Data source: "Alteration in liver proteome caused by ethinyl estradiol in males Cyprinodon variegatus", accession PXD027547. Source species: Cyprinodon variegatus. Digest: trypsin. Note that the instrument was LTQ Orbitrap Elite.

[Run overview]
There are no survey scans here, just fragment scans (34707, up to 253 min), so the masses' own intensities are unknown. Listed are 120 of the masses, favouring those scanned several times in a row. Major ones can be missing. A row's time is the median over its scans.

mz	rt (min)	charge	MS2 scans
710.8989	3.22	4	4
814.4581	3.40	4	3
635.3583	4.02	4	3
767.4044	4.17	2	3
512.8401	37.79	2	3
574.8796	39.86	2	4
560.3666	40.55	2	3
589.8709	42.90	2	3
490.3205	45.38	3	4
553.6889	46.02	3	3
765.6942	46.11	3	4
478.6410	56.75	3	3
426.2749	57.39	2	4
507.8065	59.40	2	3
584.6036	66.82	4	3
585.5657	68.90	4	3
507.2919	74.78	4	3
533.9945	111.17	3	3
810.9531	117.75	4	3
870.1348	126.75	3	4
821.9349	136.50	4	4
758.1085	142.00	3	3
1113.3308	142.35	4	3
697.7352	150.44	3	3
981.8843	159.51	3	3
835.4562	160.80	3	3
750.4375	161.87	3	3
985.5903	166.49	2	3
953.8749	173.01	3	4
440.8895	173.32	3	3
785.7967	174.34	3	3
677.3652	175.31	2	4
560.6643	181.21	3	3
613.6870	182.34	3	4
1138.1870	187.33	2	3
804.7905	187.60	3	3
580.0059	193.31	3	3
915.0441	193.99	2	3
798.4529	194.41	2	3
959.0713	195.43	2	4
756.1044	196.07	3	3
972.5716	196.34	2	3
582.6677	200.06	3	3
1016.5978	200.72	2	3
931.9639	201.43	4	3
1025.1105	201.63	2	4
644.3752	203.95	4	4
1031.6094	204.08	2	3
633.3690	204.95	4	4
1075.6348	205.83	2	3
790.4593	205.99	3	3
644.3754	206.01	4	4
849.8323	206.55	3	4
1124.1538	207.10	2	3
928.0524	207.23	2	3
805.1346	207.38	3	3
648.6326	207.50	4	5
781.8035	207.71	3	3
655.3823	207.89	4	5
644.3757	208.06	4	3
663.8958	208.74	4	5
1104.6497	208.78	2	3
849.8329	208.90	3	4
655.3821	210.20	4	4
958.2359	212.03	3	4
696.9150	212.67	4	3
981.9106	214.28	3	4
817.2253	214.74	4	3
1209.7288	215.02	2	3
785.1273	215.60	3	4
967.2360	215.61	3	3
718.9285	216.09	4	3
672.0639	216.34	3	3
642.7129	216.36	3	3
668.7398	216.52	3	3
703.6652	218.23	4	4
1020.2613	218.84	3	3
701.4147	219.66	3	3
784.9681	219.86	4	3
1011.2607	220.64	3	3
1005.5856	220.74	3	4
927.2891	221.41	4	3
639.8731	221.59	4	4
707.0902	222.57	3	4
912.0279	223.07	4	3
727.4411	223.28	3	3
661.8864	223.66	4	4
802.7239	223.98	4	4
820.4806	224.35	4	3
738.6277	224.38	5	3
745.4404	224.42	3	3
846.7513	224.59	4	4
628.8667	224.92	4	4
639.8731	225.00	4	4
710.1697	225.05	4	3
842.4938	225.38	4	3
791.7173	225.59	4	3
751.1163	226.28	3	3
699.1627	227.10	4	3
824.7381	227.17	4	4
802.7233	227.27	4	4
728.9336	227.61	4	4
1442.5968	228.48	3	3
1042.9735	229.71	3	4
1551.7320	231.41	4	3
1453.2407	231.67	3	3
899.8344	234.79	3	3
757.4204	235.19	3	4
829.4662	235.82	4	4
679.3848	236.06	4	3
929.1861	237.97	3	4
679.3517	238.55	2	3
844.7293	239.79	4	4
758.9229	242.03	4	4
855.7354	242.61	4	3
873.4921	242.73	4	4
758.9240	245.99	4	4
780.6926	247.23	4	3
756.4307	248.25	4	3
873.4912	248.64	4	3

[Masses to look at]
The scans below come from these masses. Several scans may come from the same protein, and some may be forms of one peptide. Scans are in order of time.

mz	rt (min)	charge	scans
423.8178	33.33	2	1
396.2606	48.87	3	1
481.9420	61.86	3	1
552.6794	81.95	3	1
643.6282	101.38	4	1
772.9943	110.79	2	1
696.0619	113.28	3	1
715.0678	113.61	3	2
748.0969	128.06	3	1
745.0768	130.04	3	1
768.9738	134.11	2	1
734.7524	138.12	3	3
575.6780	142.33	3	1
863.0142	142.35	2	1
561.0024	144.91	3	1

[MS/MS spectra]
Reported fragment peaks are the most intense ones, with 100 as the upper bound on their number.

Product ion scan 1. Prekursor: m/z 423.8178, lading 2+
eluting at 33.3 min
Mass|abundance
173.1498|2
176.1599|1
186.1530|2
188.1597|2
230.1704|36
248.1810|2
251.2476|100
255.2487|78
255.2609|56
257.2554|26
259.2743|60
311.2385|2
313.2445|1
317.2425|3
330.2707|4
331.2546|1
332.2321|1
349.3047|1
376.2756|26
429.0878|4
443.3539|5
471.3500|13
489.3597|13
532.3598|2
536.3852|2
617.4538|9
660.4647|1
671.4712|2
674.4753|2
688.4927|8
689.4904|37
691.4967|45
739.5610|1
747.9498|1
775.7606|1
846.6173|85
Fragment annotation: no assignments
Suggested sequence: no confident match

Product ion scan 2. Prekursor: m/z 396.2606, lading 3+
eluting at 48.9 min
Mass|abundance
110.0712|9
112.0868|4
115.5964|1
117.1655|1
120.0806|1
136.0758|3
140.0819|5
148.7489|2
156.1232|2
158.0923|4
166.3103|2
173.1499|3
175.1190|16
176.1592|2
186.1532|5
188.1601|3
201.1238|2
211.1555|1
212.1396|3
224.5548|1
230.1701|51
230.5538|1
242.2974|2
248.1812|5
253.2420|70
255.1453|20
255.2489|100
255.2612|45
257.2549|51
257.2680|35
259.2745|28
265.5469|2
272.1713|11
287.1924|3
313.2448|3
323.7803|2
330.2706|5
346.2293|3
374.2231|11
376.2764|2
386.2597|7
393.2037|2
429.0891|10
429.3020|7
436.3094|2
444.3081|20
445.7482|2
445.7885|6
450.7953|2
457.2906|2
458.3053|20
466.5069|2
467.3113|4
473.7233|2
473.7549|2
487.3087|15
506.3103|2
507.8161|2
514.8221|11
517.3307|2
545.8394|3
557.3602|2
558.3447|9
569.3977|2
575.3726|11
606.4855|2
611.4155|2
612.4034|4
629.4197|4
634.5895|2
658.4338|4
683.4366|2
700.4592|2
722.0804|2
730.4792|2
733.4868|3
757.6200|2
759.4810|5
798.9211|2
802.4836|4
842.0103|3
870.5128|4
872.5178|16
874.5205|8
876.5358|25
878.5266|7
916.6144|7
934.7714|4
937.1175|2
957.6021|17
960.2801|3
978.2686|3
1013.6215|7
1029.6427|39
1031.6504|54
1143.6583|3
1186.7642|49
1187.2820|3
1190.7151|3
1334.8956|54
Fragment annotation:
  112.0868 imm R-NH3
  158.0923 y1-NH3
  175.1190 y1
  230.1701 tag ion
  255.1453 y2-NH3
  272.1713 y2
  287.1924 b1
  346.2293 a2
  374.2231 b2
  450.7953 y6^2
  458.3053 b5^2
  487.3087 b3
  558.3447 b4
  611.4155 y3-H2O
  612.4034 y3-NH3
  683.4366 y4-NH3
  700.4592 y4
  1186.7642 precursor
Suggested sequence: [TMT6plex]-GSLAK[TMT6plex]PR, probability 85%
Protein: Ribosomal protein (A0A3Q2CH23)

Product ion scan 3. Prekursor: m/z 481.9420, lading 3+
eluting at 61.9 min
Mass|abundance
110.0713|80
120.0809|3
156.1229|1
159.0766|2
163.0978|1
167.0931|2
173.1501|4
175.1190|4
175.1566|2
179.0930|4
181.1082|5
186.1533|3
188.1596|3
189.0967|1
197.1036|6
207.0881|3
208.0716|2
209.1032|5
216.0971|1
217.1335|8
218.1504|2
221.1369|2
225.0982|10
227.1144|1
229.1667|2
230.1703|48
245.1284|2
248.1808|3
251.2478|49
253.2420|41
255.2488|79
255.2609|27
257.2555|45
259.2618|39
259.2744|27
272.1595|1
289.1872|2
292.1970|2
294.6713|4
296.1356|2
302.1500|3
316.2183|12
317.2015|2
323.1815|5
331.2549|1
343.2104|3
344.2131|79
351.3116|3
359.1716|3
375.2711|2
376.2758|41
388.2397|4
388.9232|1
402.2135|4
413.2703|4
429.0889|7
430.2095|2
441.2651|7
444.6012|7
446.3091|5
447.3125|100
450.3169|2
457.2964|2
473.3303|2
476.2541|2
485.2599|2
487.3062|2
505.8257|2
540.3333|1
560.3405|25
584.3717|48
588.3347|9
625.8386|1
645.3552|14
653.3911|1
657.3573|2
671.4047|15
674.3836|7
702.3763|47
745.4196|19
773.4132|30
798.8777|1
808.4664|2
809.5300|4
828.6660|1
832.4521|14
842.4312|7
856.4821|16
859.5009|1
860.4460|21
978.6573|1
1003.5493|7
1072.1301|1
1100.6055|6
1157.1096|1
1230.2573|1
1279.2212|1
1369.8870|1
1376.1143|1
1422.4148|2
Fragment annotation:
  110.0713 imm H
  120.0809 imm F
  159.0766 internal-AS
  181.1082 internal-HA-CO
  197.1036 internal-SH-CO
  207.0881 internal-SH-H2O
  209.1032 internal-HA
  216.0971 internal-GAS
  217.1335 internal-PF-CO
  225.0982 internal-SH
  230.1703 tag ion
  245.1284 internal-PF
  296.1356 internal-ASH
  302.1500 internal-PFG
  316.2183 a1
  344.2131 b1
  359.1716 internal-PFGG
  376.2758 y1
  413.2703 a2
  430.2095 internal-PFGGA
  441.2651 b2
  447.3125 y2
  560.3405 a3
  584.3717 y3
  588.3347 b3
  645.3552 b4
  653.3911 y4-H2O
  671.4047 y4
  674.3836 a5
  702.3763 b5
  745.4196 a6
  773.4132 b6
  832.4521 a7
  842.4312 b7-H2O
  856.4821 y7
  860.4460 b7
  1003.5493 y8
  1100.6055 y9
Suggested sequence: [TMT6plex]-NPFGGASHAK[TMT6plex], probability 99%
Protein: Small ribosomal subunit protein uS12 (A0A3Q2CC97)

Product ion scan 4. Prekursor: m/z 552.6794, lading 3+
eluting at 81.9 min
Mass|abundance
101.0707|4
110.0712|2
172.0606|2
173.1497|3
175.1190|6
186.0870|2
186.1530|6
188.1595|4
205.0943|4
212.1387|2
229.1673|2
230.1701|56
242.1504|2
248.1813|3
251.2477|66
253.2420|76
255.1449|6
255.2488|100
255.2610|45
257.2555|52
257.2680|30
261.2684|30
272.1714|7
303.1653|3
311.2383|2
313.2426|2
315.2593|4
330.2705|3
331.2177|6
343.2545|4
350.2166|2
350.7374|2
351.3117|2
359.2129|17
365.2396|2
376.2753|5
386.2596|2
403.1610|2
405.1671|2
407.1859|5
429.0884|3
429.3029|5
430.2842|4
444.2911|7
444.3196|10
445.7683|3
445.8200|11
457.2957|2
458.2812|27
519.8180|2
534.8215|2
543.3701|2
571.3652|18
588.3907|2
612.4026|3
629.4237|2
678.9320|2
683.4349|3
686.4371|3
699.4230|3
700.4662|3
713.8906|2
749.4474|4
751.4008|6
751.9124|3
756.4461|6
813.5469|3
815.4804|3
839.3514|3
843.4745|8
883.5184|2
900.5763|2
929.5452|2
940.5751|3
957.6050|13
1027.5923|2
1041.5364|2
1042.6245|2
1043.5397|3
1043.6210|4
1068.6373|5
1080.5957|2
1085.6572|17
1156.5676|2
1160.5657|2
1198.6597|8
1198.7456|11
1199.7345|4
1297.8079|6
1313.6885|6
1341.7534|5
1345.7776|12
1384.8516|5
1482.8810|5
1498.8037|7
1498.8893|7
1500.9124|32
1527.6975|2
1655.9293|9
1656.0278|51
Compared with scan 2, this peptide measures about 469.26 Da heavier. The peaks in common include that scan's y1, y2 and y4. Shifted by that mass: scan 2's b1 to 756.4461 (b5 here), b2 to 843.4745 (b6 here), b4 to 1027.5923 (b8 here).
Fragment annotation:
  101.0707 imm Q
  175.1190 y1
  230.1701 tag ion
  255.1449 y2-NH3
  272.1714 y2
  331.2177 a1
  350.7374 y4^2
  359.2129 b1
  430.2842 a2
  458.2812 b2
  534.8215 y8-NH3^2
  543.3701 a3
  571.3652 b3
  612.4026 y3-NH3
  629.4237 y3
  683.4349 y4-NH3
  699.4230 b4
  700.4662 y4
  756.4461 b5
  813.5469 y5
  815.4804 a6
  843.4745 b6
  900.5763 y6
  940.5751 y7-NH3
  957.6050 y7
  1027.5923 b8
  1068.6373 y8-NH3
  1085.6572 y8
  1198.7456 y9
  1297.8079 y10
  1384.8516 b9
  1656.0278 precursor
Suggested sequence: [TMT6plex]-EVLQGSLAK[TMT6plex]PR, probability 99%
Protein: Ribosomal protein (A0A3Q2CH23)

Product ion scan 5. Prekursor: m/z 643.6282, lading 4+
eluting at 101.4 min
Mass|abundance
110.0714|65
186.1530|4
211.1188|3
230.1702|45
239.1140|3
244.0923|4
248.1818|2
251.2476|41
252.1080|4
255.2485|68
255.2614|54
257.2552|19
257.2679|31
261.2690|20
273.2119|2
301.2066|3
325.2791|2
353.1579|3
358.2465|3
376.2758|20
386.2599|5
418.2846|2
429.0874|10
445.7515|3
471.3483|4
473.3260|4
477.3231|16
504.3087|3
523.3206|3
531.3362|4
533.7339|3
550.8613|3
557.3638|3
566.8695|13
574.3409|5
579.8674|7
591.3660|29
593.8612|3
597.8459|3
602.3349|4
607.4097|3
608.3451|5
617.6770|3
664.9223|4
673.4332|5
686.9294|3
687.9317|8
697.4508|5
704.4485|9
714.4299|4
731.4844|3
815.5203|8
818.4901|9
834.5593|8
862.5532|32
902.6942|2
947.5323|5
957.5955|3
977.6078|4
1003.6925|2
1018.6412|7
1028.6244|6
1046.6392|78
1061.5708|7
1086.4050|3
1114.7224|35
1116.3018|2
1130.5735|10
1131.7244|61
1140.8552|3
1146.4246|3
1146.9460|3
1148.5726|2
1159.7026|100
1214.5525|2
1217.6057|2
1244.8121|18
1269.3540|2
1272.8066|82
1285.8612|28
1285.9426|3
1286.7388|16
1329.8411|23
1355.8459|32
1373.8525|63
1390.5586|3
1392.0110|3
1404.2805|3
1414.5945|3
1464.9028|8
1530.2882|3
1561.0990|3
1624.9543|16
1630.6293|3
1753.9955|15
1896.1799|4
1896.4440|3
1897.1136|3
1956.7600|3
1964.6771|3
Fragment annotation:
  110.0714 imm H
  211.1188 internal-TH-CO
  230.1702 tag ion
  239.1140 internal-TH
  244.0923 internal-NE
  252.1080 internal-HN
  273.2119 a1
  301.2066 b1
  353.1579 internal-THN
  358.2465 b3^2
  376.2758 y1
  477.3231 y2
  504.3087 b10^3
  574.3409 y3-NH3
  591.3660 y3
  704.4485 y4
  818.4901 y5
  834.5593 a4
  862.5532 b4
  947.5323 y6
  1018.6412 a6
  1028.6244 b6-H2O
  1046.6392 b6
  1061.5708 y7
  1244.8121 a8
  1272.8066 b8
  1355.8459 b9-H2O
  1373.8525 b9
  1624.9543 b11
  1753.9955 b12
Suggested sequence: [TMT6plex]-AGK[TMT6plex]FPSLLTHNENLNTK[TMT6plex], probability 99%
Protein: Ribosomal protein (A0A3Q2CH23)

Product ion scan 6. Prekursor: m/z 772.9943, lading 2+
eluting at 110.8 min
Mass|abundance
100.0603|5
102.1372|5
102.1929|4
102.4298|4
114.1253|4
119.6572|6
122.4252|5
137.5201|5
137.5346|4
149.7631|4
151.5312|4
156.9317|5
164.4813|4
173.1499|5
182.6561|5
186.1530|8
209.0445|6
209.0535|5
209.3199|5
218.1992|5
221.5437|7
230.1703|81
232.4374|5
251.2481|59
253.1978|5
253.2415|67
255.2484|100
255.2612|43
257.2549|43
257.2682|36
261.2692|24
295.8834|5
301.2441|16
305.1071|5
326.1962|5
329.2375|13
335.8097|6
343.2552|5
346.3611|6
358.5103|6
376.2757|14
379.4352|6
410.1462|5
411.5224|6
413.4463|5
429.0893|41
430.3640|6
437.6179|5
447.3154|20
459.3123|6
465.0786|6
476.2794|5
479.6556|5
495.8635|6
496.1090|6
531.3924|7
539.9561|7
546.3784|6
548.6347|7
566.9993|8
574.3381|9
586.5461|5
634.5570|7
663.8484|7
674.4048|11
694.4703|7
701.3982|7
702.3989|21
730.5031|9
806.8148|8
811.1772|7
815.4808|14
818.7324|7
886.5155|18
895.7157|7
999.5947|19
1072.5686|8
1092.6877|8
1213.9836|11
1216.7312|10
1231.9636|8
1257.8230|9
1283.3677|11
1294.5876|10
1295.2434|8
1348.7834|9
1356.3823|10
Fragment annotation:
  230.1703 tag ion
  301.2441 a1
  329.2375 b1
  376.2757 y1
  447.3154 y2
  459.3123 a3
  546.3784 y3
  574.3381 b4
  674.4048 a5
  702.3989 b5
  730.5031 y5
  815.4808 b6
  886.5155 b7
  999.5947 b8
  1216.7312 y10
Suggested sequence: [TMT6plex]-VGTSQIALVAK[TMT6plex], probability 99%
Protein: Translation initiation factor eIF2B subunit delta (A0A3Q2EL10)

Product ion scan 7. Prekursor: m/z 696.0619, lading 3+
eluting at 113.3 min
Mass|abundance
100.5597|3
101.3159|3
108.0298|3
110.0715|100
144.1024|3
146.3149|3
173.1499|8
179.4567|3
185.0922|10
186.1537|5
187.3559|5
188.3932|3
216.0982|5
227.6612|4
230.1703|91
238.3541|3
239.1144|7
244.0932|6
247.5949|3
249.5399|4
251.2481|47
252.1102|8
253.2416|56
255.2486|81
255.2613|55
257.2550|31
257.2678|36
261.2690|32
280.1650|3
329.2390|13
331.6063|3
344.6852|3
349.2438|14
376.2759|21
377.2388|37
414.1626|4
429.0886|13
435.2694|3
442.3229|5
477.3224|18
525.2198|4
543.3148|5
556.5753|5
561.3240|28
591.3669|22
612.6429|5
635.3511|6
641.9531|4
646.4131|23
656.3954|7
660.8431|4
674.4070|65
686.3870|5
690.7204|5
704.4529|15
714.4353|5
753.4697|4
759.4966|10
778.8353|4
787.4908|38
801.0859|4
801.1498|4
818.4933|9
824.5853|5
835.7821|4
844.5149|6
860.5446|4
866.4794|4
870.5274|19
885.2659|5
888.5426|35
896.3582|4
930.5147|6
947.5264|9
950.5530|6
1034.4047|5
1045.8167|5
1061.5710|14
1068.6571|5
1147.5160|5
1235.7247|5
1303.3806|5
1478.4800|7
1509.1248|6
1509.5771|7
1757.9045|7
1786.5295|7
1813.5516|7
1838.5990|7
Compared with scan 5, the neutral mass is about 485.32 Da lighter. Recurring here: that scan's y1, y2, y3, y4, y5 and y7. Moved by the same mass: that scan's b4 to 377.2388 (b1 here), b6 to 561.3240 (b3 here), b8 to 787.4908 (b5 here), b9 to 888.5426 (b6 here).
Fragment annotation:
  110.0715 imm H
  230.1703 tag ion
  349.2438 a1
  376.2759 y1
  377.2388 b1
  477.3224 y2
  543.3148 b3-H2O
  561.3240 b3
  591.3669 y3
  646.4131 a4
  656.3954 b4-H2O
  674.4070 b4
  704.4529 y4
  759.4966 a5
  787.4908 b5
  818.4933 y5
  860.5446 a6
  870.5274 b6-H2O
  888.5426 b6
  930.5147 y6-NH3
  1061.5710 y7
Suggested sequence: [TMT6plex]-FPSLLTHNENLNTK[TMT6plex], probability 99%
Protein: Ribosomal protein (A0A3Q2CH23)

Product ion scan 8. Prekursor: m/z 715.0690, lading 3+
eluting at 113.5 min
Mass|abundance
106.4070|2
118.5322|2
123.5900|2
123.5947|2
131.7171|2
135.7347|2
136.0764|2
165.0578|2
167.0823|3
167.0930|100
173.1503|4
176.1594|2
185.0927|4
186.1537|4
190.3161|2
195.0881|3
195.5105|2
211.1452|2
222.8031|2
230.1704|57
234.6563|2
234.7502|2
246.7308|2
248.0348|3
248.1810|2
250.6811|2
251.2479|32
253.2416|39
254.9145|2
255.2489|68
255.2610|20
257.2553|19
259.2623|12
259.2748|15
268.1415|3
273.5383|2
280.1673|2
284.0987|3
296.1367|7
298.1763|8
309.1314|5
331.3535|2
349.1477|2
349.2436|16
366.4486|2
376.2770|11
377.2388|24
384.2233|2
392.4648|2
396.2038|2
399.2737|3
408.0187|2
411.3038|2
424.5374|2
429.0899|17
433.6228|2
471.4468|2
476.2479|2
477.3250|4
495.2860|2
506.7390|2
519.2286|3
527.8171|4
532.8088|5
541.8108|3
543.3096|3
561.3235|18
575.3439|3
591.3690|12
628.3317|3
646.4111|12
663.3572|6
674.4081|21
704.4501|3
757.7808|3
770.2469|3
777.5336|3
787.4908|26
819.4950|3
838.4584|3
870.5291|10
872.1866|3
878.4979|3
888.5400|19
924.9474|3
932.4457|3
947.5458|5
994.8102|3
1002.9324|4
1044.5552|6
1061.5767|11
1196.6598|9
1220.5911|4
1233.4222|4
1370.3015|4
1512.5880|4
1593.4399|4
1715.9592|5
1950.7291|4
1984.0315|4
Relative to scan 7, the neutral mass is about 57.02 Da heavier. The peaks in common include that scan's b4, b5, b6, y1, y2, y3, y4 and y7.
Fragment annotation:
  230.1704 tag ion
  280.1673 internal-PSL-H2O
  298.1763 internal-PSL
  349.2436 a1
  376.2770 y1
  377.2388 b1
  477.3250 y2
  532.8088 b7-H2O^2
  541.8108 b7^2
  543.3096 b3-H2O
  561.3235 b3
  591.3690 y3
  628.3317 y8^2
  646.4111 a4
  663.3572 b9^2
  674.4081 b4
  704.4501 y4
  787.4908 b5
  870.5291 b6-H2O
  888.5400 b6
  947.5458 y6
  1044.5552 y7-NH3
  1061.5767 y7
  1196.6598 b8
Suggested sequence: [TMT6plex]-FPSLLTH[Carbamidomethyl]NENLNTK[TMT6plex], probability 90%
Protein: Ribosomal protein (A0A3Q2CH23)

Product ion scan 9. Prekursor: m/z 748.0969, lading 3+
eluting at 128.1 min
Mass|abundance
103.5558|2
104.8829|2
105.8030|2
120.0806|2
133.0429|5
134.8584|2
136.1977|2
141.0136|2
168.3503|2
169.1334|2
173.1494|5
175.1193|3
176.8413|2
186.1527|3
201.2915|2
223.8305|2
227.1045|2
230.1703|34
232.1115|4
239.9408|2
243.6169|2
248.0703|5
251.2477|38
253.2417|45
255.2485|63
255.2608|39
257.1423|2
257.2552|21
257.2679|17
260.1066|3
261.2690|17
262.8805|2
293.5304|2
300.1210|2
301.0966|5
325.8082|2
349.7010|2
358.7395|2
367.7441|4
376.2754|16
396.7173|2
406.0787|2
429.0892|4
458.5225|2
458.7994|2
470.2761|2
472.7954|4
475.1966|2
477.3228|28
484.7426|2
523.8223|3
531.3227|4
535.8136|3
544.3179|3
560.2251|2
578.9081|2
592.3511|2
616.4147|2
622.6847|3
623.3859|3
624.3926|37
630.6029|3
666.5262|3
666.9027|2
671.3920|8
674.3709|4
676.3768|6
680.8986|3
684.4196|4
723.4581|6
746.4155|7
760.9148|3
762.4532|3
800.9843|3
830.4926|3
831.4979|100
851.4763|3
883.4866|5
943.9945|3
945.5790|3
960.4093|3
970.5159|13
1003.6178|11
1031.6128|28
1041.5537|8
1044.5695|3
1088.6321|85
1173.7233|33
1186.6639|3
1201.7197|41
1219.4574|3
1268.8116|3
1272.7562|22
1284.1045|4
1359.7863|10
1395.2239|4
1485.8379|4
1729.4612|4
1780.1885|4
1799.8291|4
Fragment annotation:
  120.0806 imm F
  133.0429 imm C(cam)
  230.1703 tag ion
  232.1115 internal-C[Carbamidomethyl]V-CO
  248.0703 internal-SC[Carbamidomethyl]
  260.1066 internal-C[Carbamidomethyl]V
  358.7395 b2^2
  376.2754 y1
  472.7954 b4^2
  477.3228 y2
  535.8136 b6-H2O^2
  592.3511 b7-H2O^2
  624.3926 y3
  671.3920 b9-H2O^2
  723.4581 y4
  831.4979 b3
  883.4866 y5
  970.5159 y6
  1003.6178 a5
  1031.6128 b5
  1041.5537 y7
  1088.6321 b6
  1173.7233 a7
  1201.7197 b7
  1272.7562 b8
  1359.7863 b9
Suggested sequence: [TMT6plex]-K[TMT6plex]EDISGIASC[Carbamidomethyl]VFTK[TMT6plex], probability 99%
Protein: LLGL scribble cell polarity complex component 1 (A0A3Q2G7E5)

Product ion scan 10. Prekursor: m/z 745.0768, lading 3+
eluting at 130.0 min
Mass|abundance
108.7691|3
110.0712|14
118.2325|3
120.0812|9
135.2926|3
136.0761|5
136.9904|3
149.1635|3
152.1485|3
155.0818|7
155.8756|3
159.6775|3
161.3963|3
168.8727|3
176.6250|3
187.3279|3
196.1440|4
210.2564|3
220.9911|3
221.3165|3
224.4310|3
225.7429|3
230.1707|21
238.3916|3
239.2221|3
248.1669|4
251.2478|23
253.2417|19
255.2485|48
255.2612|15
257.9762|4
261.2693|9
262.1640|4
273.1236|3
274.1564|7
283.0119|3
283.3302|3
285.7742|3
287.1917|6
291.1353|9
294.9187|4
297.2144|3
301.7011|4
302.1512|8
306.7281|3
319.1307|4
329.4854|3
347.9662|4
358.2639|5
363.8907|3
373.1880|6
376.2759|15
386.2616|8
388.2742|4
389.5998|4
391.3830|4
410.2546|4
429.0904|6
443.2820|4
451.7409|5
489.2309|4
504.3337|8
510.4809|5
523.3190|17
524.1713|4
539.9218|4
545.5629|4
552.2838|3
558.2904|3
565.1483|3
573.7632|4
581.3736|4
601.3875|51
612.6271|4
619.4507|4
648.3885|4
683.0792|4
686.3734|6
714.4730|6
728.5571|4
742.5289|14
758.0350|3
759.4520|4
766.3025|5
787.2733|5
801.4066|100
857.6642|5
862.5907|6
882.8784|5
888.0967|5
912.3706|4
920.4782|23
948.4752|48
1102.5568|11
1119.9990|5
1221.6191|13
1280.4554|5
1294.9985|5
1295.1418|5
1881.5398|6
Fragment annotation:
  110.0712 imm H
  120.0812 imm F
  136.0761 imm Y
  155.0818 internal-PG
  230.1707 tag ion
  262.1640 b3^2
  287.1917 b1
  302.1512 internal-FPG
  358.2639 a2
  373.1880 internal-PGFA
  376.2759 y1
  386.2616 b2
  504.3337 y2
  523.3190 b3
  601.3875 y3
  686.3734 b4
  714.4730 y4
  801.4066 b5
  920.4782 b15-H2O^2
  948.4752 b6
  1102.5568 b8
Suggested sequence: [TMT6plex]-GVHYDFPGFAAQLPQK[TMT6plex], probability 99%
Protein: Nucleolar protein interacting with the FHA domain of MKI67 (A0A3Q2GNA2)

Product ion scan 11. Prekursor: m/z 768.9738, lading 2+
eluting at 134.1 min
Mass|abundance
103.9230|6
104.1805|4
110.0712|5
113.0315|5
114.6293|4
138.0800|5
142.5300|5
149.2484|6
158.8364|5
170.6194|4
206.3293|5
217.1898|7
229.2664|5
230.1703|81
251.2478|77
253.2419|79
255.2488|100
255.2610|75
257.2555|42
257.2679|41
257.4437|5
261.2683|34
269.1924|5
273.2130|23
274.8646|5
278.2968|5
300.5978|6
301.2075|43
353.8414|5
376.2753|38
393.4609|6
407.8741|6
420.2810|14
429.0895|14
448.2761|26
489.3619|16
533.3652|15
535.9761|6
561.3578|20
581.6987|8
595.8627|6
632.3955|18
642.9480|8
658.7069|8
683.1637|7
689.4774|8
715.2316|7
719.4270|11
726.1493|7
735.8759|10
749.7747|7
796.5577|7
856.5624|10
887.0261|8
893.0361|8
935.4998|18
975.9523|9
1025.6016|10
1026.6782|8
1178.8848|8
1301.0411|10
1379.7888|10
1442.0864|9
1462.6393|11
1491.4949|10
Fragment annotation:
  230.1703 tag ion
  273.2130 a1
  301.2075 b1
  376.2753 y1
  420.2810 a2
  448.2761 b2
  489.3619 y2
  533.3652 a3
  561.3578 b3
  632.3955 b4
  689.4774 y4
  719.4270 b5
  935.4998 b7
Suggested sequence: [TMT6plex]-AFLASESLIK[TMT6plex], probability 99%
Protein: Ribosomal protein (A0A3Q2CH23)

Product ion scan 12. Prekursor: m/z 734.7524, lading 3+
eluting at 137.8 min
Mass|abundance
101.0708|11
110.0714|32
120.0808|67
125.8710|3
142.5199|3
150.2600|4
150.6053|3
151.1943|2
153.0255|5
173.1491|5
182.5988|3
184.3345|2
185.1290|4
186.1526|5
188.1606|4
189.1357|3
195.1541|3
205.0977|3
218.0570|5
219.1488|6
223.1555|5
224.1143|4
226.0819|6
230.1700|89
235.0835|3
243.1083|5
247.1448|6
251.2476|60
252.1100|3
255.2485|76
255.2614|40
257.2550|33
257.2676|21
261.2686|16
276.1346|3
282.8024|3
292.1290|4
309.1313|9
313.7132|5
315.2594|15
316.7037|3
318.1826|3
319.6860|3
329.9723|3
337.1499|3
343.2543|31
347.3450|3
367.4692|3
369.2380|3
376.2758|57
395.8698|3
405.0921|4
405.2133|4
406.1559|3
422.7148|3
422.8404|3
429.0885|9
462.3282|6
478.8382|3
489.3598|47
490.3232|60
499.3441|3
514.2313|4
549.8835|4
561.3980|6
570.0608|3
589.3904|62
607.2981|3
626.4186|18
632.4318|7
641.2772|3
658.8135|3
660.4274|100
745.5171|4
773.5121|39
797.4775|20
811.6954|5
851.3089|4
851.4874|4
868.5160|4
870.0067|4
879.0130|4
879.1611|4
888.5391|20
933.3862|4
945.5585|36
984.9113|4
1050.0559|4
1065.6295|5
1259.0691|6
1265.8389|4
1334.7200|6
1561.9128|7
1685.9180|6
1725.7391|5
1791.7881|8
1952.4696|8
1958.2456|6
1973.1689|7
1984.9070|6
Fragment annotation: no assignments
Suggested sequence: not identified

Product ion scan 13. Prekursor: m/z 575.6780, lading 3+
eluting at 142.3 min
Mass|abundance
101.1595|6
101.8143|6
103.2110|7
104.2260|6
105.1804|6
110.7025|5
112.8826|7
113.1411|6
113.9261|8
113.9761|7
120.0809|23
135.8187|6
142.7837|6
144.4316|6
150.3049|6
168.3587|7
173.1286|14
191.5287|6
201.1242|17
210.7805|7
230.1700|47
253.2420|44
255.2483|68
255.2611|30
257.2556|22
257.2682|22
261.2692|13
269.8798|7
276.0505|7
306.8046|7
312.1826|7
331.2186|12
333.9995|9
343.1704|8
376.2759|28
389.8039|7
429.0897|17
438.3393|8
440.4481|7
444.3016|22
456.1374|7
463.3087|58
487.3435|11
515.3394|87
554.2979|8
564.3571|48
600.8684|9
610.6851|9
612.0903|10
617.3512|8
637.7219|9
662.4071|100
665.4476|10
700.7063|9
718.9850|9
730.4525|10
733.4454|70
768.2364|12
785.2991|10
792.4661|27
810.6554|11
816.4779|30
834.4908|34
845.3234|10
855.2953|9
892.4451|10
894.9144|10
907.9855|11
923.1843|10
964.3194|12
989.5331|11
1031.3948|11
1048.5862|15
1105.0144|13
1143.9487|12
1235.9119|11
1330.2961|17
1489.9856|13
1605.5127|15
Fragment annotation:
  120.0809 imm F
  173.1286 internal-TV-CO
  201.1242 internal-TV
  230.1700 tag ion
  331.2186 b1
  376.2759 y1
  444.3016 b2
  463.3087 y2
  487.3435 a3
  515.3394 b3
  564.3571 y3
  662.4071 b4
  733.4454 b5
  792.4661 y5
  816.4779 b6-H2O
  834.4908 b6
  1048.5862 b8
Suggested sequence: [TMT6plex]-TLAFATVDLTSK[TMT6plex], probability 99%
Protein: Acyl-coenzyme A thioesterase 13 (A0A3Q2FF38)

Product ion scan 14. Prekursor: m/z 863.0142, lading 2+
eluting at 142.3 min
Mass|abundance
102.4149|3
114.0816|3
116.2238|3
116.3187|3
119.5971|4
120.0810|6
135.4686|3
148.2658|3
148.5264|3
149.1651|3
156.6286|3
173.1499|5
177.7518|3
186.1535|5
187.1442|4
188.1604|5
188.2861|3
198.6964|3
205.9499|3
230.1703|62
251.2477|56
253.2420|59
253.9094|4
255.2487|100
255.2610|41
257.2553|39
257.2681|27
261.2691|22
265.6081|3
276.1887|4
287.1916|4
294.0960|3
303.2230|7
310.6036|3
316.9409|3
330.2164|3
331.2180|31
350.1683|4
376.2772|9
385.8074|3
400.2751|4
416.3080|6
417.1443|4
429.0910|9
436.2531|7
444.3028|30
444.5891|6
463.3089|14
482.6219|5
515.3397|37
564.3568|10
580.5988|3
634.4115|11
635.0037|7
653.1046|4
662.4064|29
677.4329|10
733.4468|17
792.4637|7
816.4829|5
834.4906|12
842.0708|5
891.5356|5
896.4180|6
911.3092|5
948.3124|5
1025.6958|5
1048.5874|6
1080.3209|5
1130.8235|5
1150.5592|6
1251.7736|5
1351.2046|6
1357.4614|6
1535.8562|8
Same neutral mass as scan 13, in a different charge state and at about the same time. Shared peaks include that scan's b4, b5, b6, b8, y1, y2, y3 and y5.
Fragment annotation:
  120.0810 imm F
  230.1703 tag ion
  303.2230 a1
  331.2180 b1
  376.2772 y1
  416.3080 a2
  444.3028 b2
  463.3089 y2
  515.3397 b3
  564.3568 y3
  634.4115 a4
  662.4064 b4
  677.4329 y4
  733.4468 b5
  792.4637 y5
  816.4829 b6-H2O
  834.4906 b6
  891.5356 y6
  1048.5874 b8
Suggested sequence: [TMT6plex]-TLAFATVDLTSK[TMT6plex], probability 99%
Protein: Acyl-coenzyme A thioesterase 13 (A0A3Q2FF38)

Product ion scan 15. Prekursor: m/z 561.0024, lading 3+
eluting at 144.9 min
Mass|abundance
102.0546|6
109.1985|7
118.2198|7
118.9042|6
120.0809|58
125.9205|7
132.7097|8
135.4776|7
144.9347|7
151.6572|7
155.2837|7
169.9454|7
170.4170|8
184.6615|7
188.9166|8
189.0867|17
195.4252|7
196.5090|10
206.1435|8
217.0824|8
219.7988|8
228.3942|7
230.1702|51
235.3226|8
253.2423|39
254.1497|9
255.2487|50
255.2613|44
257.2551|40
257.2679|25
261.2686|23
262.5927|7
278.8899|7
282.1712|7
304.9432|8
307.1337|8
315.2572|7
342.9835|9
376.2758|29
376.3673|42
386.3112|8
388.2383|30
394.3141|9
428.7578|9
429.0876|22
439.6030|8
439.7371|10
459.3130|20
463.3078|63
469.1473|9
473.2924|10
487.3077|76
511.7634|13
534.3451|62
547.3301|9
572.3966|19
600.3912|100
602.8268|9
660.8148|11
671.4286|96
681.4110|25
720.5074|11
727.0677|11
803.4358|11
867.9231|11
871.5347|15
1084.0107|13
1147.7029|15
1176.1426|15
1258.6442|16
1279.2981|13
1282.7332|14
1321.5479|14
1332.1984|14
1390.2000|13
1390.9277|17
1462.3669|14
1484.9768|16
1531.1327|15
Fragment annotation:
  102.0546 imm E
  120.0809 imm F
  230.1702 tag ion
  376.2758 y1
  388.2383 b2
  459.3130 a3
  463.3078 y2
  487.3077 b3
  534.3451 y3
  572.3966 a4
  600.3912 b4
  671.4286 b5
  681.4110 y4
Suggested sequence: [TMT6plex]-ASVLALSEFASK[TMT6plex], probability 99%
Protein: Fat storage inducing transmembrane protein 2 (A0A3Q2DXX7)

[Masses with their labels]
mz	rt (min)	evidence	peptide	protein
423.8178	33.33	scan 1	unknown	-
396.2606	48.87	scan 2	[TMT6plex]-GSLAK[TMT6plex]PR	Ribosomal protein (A0A3Q2CH23)
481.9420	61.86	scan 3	[TMT6plex]-NPFGGASHAK[TMT6plex]	Small ribosomal subunit protein uS12 (A0A3Q2CC97)
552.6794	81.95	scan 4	[TMT6plex]-EVLQGSLAK[TMT6plex]PR	Ribosomal protein (A0A3Q2CH23)
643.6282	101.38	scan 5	[TMT6plex]-AGK[TMT6plex]FPSLLTHNENLNTK[TMT6plex]	Ribosomal protein (A0A3Q2CH23)
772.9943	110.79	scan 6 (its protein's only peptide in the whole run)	[TMT6plex]-VGTSQIALVAK[TMT6plex]	Translation initiation factor eIF2B subunit delta (A0A3Q2EL10) (rests on one peptide)
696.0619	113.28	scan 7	[TMT6plex]-FPSLLTHNENLNTK[TMT6plex]	Ribosomal protein (A0A3Q2CH23)
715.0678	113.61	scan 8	[TMT6plex]-FPSLLTH[Carbamidomethyl]NENLNTK[TMT6plex]	Ribosomal protein (A0A3Q2CH23)
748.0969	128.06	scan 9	[TMT6plex]-K[TMT6plex]EDISGIASC[Carbamidomethyl]VFTK[TMT6plex]	LLGL scribble cell polarity complex component 1 (A0A3Q2G7E5)
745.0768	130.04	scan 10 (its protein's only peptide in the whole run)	[TMT6plex]-GVHYDFPGFAAQLPQK[TMT6plex]	Nucleolar protein interacting with the FHA domain of MKI67 (A0A3Q2GNA2) (rests on one peptide)
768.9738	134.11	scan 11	[TMT6plex]-AFLASESLIK[TMT6plex]	Ribosomal protein (A0A3Q2CH23)
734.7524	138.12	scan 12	unknown	-
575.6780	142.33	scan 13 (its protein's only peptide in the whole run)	[TMT6plex]-TLAFATVDLTSK[TMT6plex]	Acyl-coenzyme A thioesterase 13 (A0A3Q2FF38) (rests on one peptide)
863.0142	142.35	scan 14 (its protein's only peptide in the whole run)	[TMT6plex]-TLAFATVDLTSK[TMT6plex]	Acyl-coenzyme A thioesterase 13 (A0A3Q2FF38) (rests on one peptide)
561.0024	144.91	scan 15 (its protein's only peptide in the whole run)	[TMT6plex]-ASVLALSEFASK[TMT6plex]	Fat storage inducing transmembrane protein 2 (A0A3Q2DXX7) (rests on one peptide)

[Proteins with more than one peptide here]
- Scans 2, 4, 5, 7, 8 and 11: 5 peptides of Ribosomal protein (A0A3Q2CH23). These scans cover residues 15-25, 108-117 and 130-146 of its 216 residues.